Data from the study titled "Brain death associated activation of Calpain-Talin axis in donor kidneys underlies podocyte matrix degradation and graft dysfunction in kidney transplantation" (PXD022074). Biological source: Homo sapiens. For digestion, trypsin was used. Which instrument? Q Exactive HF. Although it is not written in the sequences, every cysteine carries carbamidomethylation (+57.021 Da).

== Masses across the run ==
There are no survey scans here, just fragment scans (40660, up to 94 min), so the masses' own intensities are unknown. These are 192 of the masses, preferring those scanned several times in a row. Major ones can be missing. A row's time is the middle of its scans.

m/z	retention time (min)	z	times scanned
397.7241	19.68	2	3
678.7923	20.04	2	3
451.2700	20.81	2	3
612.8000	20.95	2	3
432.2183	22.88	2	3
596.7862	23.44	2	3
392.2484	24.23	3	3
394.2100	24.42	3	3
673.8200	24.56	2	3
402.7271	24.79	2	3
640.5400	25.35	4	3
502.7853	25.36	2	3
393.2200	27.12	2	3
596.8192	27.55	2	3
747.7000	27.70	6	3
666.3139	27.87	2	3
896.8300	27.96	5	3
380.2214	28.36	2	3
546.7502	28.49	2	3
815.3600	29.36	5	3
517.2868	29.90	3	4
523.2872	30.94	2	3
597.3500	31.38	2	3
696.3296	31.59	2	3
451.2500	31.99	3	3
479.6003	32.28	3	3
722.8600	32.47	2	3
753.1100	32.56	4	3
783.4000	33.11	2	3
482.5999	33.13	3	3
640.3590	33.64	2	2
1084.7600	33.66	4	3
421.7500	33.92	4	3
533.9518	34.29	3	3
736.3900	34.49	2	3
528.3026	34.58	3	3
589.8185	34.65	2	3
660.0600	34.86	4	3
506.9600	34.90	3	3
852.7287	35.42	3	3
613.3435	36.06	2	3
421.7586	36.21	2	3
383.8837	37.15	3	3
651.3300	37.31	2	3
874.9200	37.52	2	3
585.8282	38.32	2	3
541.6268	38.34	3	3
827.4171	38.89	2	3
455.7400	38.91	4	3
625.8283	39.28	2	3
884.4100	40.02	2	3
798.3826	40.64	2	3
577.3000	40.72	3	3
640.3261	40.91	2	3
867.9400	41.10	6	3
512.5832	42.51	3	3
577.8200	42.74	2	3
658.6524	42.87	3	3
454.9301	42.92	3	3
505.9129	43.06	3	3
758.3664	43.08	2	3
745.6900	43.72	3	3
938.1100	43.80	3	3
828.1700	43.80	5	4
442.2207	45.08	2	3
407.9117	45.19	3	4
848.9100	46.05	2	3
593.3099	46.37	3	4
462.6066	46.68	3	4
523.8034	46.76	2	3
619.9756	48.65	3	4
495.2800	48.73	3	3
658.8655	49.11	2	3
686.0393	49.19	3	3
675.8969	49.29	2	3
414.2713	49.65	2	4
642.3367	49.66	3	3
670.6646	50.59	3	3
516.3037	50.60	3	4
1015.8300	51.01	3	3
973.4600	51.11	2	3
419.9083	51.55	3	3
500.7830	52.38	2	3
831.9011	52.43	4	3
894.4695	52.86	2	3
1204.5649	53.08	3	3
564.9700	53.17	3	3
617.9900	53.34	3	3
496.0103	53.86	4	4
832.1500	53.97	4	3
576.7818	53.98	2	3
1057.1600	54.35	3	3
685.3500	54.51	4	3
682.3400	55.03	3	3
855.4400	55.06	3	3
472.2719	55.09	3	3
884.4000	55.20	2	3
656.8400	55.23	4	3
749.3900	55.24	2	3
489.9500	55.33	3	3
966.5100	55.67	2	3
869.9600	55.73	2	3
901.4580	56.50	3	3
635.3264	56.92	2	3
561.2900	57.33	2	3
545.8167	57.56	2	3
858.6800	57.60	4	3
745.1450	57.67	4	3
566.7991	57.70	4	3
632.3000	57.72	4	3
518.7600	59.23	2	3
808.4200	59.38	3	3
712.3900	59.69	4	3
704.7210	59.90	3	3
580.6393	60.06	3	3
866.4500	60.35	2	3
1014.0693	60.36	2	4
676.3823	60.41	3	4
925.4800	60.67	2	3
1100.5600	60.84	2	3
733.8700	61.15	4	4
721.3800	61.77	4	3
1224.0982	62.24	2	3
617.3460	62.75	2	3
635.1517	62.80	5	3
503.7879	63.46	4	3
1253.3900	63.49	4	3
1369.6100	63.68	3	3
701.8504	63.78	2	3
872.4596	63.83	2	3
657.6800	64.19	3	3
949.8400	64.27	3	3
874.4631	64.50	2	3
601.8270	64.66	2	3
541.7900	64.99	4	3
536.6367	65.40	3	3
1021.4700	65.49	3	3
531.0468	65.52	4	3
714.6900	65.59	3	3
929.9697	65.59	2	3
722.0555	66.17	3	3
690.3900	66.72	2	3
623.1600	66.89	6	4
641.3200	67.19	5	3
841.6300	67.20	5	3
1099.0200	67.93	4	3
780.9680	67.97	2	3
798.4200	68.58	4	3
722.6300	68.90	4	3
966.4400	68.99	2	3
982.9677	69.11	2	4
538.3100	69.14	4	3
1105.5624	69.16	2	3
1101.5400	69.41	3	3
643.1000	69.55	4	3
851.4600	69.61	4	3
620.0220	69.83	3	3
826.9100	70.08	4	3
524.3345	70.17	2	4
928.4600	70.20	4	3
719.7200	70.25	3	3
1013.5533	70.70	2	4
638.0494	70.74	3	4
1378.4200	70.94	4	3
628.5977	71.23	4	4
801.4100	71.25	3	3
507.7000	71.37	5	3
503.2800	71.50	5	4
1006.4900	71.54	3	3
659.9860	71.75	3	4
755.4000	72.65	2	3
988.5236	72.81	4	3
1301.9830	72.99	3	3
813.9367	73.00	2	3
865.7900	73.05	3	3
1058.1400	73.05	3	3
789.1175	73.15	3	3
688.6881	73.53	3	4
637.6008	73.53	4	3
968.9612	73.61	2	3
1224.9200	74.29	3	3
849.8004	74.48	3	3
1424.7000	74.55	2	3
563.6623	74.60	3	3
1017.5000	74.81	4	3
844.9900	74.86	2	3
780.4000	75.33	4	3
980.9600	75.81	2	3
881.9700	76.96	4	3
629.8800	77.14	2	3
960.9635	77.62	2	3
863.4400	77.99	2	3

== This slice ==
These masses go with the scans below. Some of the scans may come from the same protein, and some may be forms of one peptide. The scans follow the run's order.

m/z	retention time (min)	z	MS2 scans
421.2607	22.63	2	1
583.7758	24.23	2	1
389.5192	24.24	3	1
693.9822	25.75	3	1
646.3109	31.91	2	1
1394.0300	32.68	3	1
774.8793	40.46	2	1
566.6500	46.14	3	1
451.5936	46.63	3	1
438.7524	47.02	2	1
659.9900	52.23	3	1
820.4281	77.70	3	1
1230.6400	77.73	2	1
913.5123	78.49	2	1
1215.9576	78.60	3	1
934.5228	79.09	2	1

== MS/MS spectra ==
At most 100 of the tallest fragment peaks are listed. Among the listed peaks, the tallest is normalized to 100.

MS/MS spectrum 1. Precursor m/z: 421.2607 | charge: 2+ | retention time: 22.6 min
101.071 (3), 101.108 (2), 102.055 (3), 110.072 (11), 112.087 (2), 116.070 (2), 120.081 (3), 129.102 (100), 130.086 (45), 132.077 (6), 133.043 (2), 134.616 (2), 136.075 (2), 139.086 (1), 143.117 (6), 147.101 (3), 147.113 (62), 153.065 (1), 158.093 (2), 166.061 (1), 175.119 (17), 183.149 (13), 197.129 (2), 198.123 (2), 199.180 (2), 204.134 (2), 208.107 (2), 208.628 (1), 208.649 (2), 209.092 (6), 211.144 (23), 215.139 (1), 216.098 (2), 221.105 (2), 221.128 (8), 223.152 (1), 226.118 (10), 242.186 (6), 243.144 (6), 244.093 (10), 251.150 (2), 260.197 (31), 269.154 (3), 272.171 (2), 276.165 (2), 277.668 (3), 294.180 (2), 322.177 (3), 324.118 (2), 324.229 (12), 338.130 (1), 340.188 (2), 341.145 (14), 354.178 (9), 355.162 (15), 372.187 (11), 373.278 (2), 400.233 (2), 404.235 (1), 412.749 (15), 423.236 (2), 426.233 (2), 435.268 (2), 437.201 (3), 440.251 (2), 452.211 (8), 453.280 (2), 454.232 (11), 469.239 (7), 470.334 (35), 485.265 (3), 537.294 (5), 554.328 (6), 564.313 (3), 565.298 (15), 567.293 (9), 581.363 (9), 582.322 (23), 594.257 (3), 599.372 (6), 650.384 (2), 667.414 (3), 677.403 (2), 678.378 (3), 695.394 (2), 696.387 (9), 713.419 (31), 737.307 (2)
Leading candidate: KNEPIIK, highly likely, 95%
Protein: Protein transport protein Sec31A (SEC31A, O94979) (or a close relative)
Fragment assignments: 147.113: y1, 260.197: y2, 373.278: y3, 470.334: y4, 599.372: y5, 713.419: y6, 243.144: b2, 372.187: b3, 469.239: b4, 582.322: b5, 129.102: y1-H2O, 130.086: y1-NH3, 242.186: y2-H2O, 581.363: y5-H2O, 696.387: y6-NH3, 226.118: b2-NH3, 354.178: b3-H2O, 355.162: b3-NH3, 452.211: b4-NH3, 564.313: b5-H2O, 565.298: b5-NH3, 677.403: b6-H2O, 678.378: b6-NH3, 101.108: a1, 554.328: a5, 412.749: precursor-NH3++, 183.149: int PI-CO, 211.144: int PI, 216.098: int NE-CO, 244.093: int NE, 322.177: int EPI-H2O, 324.229: int PII, 340.188: int EPI, 341.145: int NEP, 454.232: int NEPI, 102.055: Imm-E

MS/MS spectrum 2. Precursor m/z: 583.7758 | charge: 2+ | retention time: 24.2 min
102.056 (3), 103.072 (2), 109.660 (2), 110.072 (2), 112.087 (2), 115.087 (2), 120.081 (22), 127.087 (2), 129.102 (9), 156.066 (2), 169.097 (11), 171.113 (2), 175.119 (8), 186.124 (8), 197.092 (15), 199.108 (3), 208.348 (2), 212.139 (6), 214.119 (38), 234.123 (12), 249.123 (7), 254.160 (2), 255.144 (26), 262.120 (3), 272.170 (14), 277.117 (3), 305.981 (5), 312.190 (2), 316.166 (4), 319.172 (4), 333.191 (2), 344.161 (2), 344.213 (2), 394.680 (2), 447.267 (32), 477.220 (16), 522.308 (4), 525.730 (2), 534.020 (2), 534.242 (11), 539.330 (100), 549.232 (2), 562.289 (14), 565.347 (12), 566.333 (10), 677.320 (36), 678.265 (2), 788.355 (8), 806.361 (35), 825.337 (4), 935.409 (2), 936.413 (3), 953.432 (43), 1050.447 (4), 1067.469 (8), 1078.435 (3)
Leading candidate: VNFEDDSRGK, almost certain, 99%
Protein: Protein transport protein Sec31A (SEC31A, O94979)
Fragment assignments: 447.267: y4, 562.289: y5, 677.320: y6, 806.361: y7, 953.432: y8, 477.220: y8++, 1067.469: y9, 534.242: y9++, 214.119: b2, 129.102: y1-H2O, 788.355: y7-H2O, 394.680: y7-H2O++, 935.409: y8-H2O, 936.413: y8-NH3, 1050.447: y9-NH3, 525.730: y9-NH3++, 197.092: b2-NH3, 344.161: b3-NH3, 186.124: a2, 333.191: a3, 234.123: int NF-CO, 249.123: int FE-CO, 262.120: int NF, 277.117: int FE, 102.056: Imm-E, 112.087: Imm-R-NH3, 120.081: Imm-F

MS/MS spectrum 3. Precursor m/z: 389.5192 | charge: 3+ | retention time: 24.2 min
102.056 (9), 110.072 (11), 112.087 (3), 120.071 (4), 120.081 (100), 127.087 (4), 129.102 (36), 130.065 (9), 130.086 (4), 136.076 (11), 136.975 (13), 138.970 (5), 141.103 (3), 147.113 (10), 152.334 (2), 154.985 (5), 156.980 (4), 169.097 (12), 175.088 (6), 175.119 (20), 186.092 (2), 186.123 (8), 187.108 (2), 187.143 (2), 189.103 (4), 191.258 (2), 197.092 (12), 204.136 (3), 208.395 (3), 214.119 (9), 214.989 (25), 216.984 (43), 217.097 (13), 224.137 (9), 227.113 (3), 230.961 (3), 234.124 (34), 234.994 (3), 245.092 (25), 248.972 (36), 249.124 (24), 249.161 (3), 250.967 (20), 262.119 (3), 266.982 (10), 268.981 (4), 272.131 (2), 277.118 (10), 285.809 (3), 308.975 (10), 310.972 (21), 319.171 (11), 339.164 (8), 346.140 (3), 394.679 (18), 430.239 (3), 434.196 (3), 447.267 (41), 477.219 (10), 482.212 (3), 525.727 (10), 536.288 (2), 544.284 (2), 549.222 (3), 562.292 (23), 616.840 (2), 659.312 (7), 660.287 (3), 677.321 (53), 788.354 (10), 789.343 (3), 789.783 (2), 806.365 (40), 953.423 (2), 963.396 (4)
The same neutral mass as scan 2, in a different charge state and at about the same time. Shared peaks include that scan's b2, y4, y5, y6, y7 and y8++.
Leading candidate: VNFEDDSRGK, almost certain, 99%
Protein: Protein transport protein Sec31A (SEC31A, O94979)
Fragment assignments: 147.113: y1, 204.136: y2, 447.267: y4, 224.137: y4++, 562.292: y5, 677.321: y6, 339.164: y6++, 806.365: y7, 477.219: y8++, 214.119: b2, 482.212: b8++, 129.102: y1-H2O, 130.086: y1-NH3, 187.108: y2-NH3, 430.239: y4-NH3, 544.284: y5-H2O, 659.312: y6-H2O, 788.354: y7-H2O, 789.343: y7-NH3, 394.679: y7-H2O++, 525.727: y9-NH3++, 197.092: b2-NH3, 186.123: a2, 234.124: int NF-CO, 249.124: int FE-CO, 262.119: int NF, 277.118: int FE, 102.056: Imm-E, 112.087: Imm-R-NH3, 120.081: Imm-F

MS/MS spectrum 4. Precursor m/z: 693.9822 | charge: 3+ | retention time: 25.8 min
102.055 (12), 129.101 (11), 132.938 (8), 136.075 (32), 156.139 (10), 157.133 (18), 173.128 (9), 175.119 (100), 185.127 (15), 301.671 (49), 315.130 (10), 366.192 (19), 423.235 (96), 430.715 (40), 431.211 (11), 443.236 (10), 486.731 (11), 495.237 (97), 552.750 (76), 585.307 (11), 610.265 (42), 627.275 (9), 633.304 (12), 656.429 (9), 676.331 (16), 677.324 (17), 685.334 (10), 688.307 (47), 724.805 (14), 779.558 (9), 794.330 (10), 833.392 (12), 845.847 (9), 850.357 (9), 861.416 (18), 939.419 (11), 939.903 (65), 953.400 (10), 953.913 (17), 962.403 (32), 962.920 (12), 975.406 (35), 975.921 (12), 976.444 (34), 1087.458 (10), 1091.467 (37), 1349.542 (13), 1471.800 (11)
Leading candidate: IAYQRNDDDEEEAARER, almost certain, 99%
Protein: Caldesmon (CALD1, Q05682)
Fragment assignments: 175.119: y1, 301.671: y5++, 366.192: y6++, 430.715: y7++, 495.237: y8++, 552.750: y9++, 610.265: y10++, 724.805: y12++, 185.127: b2, 861.416: b7, 431.211: b7++, 976.444: b8, 1091.467: b9, 1349.542: b11, 953.400: b16++, 443.236: y3-NH3, 585.307: y5-NH3, 486.731: y8-NH3++, 1087.458: y9-NH3, 794.330: y13-NH3++, 939.419: y15-H2O++, 939.903: y15-NH3++, 975.406: y16-NH3++, 157.133: a2, 688.307: precursor-NH3+++, 102.055: Imm-E, 136.075: Imm-Y

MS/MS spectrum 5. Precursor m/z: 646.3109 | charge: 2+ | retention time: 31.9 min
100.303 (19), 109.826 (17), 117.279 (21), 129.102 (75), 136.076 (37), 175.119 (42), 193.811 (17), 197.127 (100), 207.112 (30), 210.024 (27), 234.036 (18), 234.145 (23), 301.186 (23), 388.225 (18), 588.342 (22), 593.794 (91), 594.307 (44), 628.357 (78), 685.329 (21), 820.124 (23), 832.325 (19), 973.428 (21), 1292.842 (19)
Leading candidate: unidentified

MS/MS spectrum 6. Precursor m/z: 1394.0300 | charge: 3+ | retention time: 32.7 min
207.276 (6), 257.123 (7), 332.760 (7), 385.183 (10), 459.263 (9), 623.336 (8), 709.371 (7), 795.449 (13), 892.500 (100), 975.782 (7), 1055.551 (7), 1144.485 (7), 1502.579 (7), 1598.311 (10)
Leading candidate: VDTQIKDKVM(ox)ASPLQITPQTATVAFDN(deam)VHFEYIEGQK selected as M+1, less likely, 20%; VDTQIKDKVM(ox)ASPLQITPQTATVAFDNVHFEYIEGQK selected as M+2, less likely, 15%; VDTQIKDKVM(ox)ASPLQITPQTATVAFDNVHFEYIEGQ(deam)K selected as M+1, less likely, 5%; VDTQIKDKVM(ox)ASPLQITPQ(deam)TATVAFDNVHFEYIEGQK selected as M+1, less likely, 5%; other, about even, 55%
The 1 Da shift has two readings: isotope or deamidation.
Protein: Iron-sulfur clusters transporter ABCB7, mitochondrial (ABCB7, O75027), if the peptide is right
Fragment assignments (top candidate): 623.336: b11++, 892.500: b16++, 1055.551: b19++

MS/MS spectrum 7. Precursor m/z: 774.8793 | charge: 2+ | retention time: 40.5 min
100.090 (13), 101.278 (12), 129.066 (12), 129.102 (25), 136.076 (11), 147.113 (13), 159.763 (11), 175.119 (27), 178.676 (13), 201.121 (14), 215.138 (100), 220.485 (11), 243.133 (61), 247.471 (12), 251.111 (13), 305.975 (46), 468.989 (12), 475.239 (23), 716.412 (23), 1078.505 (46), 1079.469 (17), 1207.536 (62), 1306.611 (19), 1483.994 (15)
Leading candidate: EIVESCDLKNWR, almost certain, 99%
Protein: Protein transport protein Sec31A (SEC31A, O94979)
Fragment assignments: 175.119: y1, 475.239: y3, 716.412: y5, 1078.505: y8, 1207.536: y9, 1306.611: y10, 243.133: b2, 215.138: a2

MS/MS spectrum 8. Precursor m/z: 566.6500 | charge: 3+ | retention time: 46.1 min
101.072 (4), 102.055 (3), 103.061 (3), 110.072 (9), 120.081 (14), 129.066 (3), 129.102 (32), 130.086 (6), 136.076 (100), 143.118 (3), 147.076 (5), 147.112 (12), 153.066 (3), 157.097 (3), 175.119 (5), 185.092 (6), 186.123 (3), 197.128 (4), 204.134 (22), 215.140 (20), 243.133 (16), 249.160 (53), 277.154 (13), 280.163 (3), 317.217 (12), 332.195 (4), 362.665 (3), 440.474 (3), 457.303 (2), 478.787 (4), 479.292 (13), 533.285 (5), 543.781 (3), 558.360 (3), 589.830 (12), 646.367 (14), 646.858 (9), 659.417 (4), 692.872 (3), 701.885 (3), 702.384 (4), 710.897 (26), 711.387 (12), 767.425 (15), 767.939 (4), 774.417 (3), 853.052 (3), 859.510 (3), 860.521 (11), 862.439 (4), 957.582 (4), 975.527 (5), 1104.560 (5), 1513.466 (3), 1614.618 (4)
Leading candidate: YLELLGYRKEDLGK selected as M+1, almost certain, 99%
Protein: Protein transport protein Sec31A (SEC31A, O94979)
Fragment assignments: 147.112: y1, 204.134: y2, 317.217: y3, 533.285: y9++, 589.830: y10++, 646.367: y11++, 710.897: y12++, 767.425: y13++, 277.154: b2, 129.102: y1-H2O, 130.086: y1-NH3, 186.123: y2-H2O, 701.885: y12-H2O++, 702.384: y12-NH3++, 249.160: a2, 215.140: int LE-CO, 243.133: int LE, 102.055: Imm-E, 136.076: Imm-Y

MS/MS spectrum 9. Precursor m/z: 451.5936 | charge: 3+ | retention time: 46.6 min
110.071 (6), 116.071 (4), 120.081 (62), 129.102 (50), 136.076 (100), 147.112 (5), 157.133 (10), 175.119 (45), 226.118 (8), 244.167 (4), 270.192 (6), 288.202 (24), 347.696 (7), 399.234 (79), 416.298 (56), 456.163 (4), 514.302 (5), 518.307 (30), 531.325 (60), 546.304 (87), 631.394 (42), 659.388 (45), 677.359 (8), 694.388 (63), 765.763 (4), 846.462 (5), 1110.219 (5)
Leading candidate: RLEFLYDKLR, almost certain, 99%
Protein: Protein transport protein Sec31A (SEC31A, O94979)
Fragment assignments: 175.119: y1, 288.202: y2, 416.298: y3, 531.325: y4, 694.388: y5, 347.696: y5++, 270.192: b2, 399.234: b3, 546.304: b4, 659.388: b5, 514.302: y4-NH3, 677.359: y5-NH3, 518.307: a4, 631.394: a5, 120.081: Imm-F, 136.076: Imm-Y

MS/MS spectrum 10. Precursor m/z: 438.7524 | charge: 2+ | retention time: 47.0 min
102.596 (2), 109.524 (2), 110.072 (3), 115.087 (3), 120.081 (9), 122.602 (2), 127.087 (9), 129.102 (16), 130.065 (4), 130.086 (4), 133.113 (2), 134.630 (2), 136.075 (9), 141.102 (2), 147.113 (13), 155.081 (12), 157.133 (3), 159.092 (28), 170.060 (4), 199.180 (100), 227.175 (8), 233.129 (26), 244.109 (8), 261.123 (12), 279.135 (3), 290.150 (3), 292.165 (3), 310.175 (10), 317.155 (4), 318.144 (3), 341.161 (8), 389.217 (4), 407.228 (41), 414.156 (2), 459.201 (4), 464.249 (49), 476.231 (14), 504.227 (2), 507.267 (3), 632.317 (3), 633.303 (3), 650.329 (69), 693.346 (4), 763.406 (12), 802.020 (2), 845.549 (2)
Leading candidate: LIWGPYK, almost certain, 99%
Protein: Protein transport protein Sec31A (SEC31A, O94979)
Fragment assignments: 147.113: y1, 310.175: y2, 407.228: y3, 464.249: y4, 650.329: y5, 763.406: y6, 227.175: b2, 129.102: y1-H2O, 130.086: y1-NH3, 292.165: y2-H2O, 389.217: y3-H2O, 633.303: y5-NH3, 317.155: y5-NH3++, 199.180: a2, 127.087: int GP-CO, 155.081: int GP, 233.129: int PY-CO, 244.109: int WG, 261.123: int PY, 318.144: int GPY, 341.161: int WGP, 136.075: Imm-Y, 159.092: Imm-W

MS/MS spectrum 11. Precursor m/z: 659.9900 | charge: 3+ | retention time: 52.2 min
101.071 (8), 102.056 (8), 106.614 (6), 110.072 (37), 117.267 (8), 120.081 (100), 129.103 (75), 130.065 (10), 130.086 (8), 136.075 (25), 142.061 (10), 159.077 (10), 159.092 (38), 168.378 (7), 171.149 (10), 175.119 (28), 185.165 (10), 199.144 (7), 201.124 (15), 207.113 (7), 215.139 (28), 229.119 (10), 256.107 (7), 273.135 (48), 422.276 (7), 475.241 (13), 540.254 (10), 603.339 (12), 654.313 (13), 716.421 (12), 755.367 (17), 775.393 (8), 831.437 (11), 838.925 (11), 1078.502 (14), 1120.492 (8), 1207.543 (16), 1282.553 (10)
Leading candidate: NWKEIVESCDLKNWR selected as M+1, highly likely, 85%; N(deam)WKEIVESCDLKNWR, less likely, 15%
The 1 Da shift has two readings: isotope or deamidation.
Protein: Protein transport protein Sec31A (SEC31A, O94979)
Fragment assignments (top candidate): 175.119: y1, 475.241: y3, 603.339: y4, 716.421: y5, 831.437: y6, 1078.502: y8, 1207.543: y9, 838.925: y13++, 540.254: b4-H2O, 654.313: b5-NH3, 273.135: a2, 102.056: Imm-E, 159.092: Imm-W

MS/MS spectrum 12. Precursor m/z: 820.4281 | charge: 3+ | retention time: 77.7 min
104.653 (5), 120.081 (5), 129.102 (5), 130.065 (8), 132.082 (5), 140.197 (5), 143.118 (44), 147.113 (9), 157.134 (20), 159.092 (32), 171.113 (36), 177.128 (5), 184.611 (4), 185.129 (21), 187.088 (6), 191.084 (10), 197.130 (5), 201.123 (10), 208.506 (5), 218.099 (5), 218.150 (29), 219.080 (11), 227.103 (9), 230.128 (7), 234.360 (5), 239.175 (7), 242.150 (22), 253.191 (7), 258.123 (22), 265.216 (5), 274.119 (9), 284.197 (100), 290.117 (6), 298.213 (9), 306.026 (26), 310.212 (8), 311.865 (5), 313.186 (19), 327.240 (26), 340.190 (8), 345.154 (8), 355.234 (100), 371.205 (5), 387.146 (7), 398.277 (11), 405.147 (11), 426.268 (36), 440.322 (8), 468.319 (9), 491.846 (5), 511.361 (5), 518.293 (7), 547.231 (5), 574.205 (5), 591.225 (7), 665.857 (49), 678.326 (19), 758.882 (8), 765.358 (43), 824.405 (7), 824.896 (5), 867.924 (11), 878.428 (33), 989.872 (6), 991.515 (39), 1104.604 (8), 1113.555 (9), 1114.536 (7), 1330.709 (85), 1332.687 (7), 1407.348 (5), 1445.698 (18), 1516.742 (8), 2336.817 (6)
Leading candidate: GILAIAWSMADPELLLSCGKDAK, almost certain, 99%
Protein: Protein transport protein Sec31A (SEC31A, O94979)
Fragment assignments: 147.113: y1, 218.150: y2, 518.293: y5, 678.326: y6, 765.358: y7, 878.428: y8, 991.515: y9, 1104.604: y10, 1330.709: y12, 665.857: y12++, 758.882: y14++, 824.405: y15++, 867.924: y16++, 171.113: b2, 284.197: b3, 355.234: b4, 468.319: b5, 129.102: y1-H2O, 201.123: y2-NH3, 143.118: a2, 327.240: a4, 440.322: a5, 157.134: int LA-CO, 185.129: int LA, 191.084: int SM-CO, 219.080: int SM, 227.103: int PE, 230.128: int AW-CO, 258.123: int AW, 274.119: int WS, 290.117: int SMA, 298.213: int ILA, 340.190: int PEL, 345.154: int AWS, 371.205: int IAW, 405.147: int SMAD, 159.092: Imm-W

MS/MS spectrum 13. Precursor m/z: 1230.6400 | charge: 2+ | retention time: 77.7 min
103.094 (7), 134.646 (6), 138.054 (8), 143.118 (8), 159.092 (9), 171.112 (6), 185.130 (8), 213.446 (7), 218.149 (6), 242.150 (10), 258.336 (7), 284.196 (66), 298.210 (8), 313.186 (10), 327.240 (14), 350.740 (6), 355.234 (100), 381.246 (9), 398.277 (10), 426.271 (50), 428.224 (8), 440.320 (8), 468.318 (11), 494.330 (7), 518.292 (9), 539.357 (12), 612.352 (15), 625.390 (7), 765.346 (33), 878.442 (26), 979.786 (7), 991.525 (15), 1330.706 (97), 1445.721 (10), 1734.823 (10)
Leading candidate: GILAIAWSMADPELLLSCGKDAK selected as M+1, almost certain, 99%
Protein: Protein transport protein Sec31A (SEC31A, O94979)
Fragment assignments: 218.149: y2, 518.292: y5, 765.346: y7, 878.442: y8, 991.525: y9, 1330.706: y12, 1445.721: y13, 1734.823: y16, 171.112: b2, 284.196: b3, 355.234: b4, 468.318: b5, 539.357: b6, 143.118: a2, 327.240: a4, 440.320: a5, 185.130: int LA, 298.210: int ILA, 159.092: Imm-W

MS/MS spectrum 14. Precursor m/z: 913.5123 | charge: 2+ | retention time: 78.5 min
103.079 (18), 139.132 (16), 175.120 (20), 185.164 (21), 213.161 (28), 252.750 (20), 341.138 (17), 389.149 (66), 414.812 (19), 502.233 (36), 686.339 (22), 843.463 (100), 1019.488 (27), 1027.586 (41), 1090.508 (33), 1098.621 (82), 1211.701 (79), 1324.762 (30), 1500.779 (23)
Leading candidate: MADAIILAIAGGQELLAR, highly likely, 90%
Protein: Protein transport protein Sec31A (SEC31A, O94979)
Fragment assignments: 175.120: y1, 843.463: y8, 1027.586: y10, 1098.621: y11, 1211.701: y12, 389.149: b4, 502.233: b5

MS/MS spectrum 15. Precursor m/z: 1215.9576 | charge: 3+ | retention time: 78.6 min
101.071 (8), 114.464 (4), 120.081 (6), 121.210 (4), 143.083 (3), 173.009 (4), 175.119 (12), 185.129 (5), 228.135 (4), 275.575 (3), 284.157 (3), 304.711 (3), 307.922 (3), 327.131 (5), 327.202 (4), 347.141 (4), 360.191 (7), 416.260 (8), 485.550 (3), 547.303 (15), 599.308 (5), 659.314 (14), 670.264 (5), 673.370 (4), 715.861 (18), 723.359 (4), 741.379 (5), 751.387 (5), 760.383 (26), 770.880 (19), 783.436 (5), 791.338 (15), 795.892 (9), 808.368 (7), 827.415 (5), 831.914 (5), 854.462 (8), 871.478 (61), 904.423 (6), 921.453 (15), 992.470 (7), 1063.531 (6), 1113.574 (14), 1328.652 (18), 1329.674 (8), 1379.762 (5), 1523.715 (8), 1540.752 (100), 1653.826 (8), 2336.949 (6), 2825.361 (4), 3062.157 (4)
Leading candidate: MSQYANLLAAQGSIAAALAFLPDNTNQPNIMQLR, highly likely, 90%
Protein: Protein transport protein Sec31A (SEC31A, O94979)
Fragment assignments: 175.119: y1, 416.260: y3, 547.303: y4, 871.478: y7, 1113.574: y9, 1328.652: y11, 1540.752: y13, 770.880: y13++, 1653.826: y14, 827.415: y14++, 347.141: b3, 808.368: b7, 921.453: b8, 992.470: b9, 1063.531: b10, 854.462: y7-NH3, 599.308: y10-NH3++, 1523.715: y13-NH3, 791.338: b7-NH3, 904.423: b8-NH3, 143.083: int AA, 185.129: int LA, 228.135: int NL, 327.131: int PDN, 327.202: int IAAA, 101.071: Imm-Q, 120.081: Imm-F

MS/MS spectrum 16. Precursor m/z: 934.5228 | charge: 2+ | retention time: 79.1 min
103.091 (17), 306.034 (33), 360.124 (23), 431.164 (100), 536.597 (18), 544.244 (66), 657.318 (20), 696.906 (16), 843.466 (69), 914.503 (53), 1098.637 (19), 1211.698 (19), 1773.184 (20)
Leading candidate: (+26)-M(ox)ADAIILAIAGGQELLAR, about even, 40%; other, about even, 60%
Protein: Protein transport protein Sec31A (SEC31A, O94979), if the peptide is right
Fragment assignments: 843.466: y8, 914.503: y9, 1098.637: y11, 1211.698: y12, 360.124: b3, 431.164: b4, 544.244: b5, 657.318: b6

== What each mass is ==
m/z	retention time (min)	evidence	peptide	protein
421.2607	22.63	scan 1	KNEPIIK	SEC31A (or a close relative)
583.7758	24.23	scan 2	VNFEDDSRGK	SEC31A
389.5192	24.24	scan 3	VNFEDDSRGK	SEC31A
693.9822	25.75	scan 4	IAYQRNDDDEEEAARER	CALD1
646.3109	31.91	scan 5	unlabelled	-
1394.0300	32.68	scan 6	VDTQIKDKVM(ox)ASPLQITPQTATVAFDN(deam)VHFEYIEGQK selected as M+1 (only a guess)	ABCB7, if the peptide is right
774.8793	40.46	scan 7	EIVESCDLKNWR	SEC31A
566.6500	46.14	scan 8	YLELLGYRKEDLGK selected as M+1	SEC31A
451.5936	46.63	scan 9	RLEFLYDKLR	SEC31A
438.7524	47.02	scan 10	LIWGPYK	SEC31A
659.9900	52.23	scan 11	NWKEIVESCDLKNWR selected as M+1	SEC31A
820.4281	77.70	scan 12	GILAIAWSMADPELLLSCGKDAK	SEC31A
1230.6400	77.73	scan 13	GILAIAWSMADPELLLSCGKDAK selected as M+1	SEC31A
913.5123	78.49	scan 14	MADAIILAIAGGQELLAR	SEC31A
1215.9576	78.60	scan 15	MSQYANLLAAQGSIAAALAFLPDNTNQPNIMQLR	SEC31A
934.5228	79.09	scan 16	(+26)-M(ox)ADAIILAIAGGQELLAR (only a guess)	SEC31A, if the peptide is right

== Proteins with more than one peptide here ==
- Scans 1, 2, 3, 7, 8, 9, 10, 11, 12, 13, 14 and 15: 10 peptides of Protein transport protein Sec31A (SEC31A, O94979). These scans cover residues 72-78, 200-206, 262-284, 479-502, 595-612, 636-650, 750-783 and 1149-1158 of its 1220 residues. 1 of the peptides could also come from a close relative. Scan 16 may belong here too.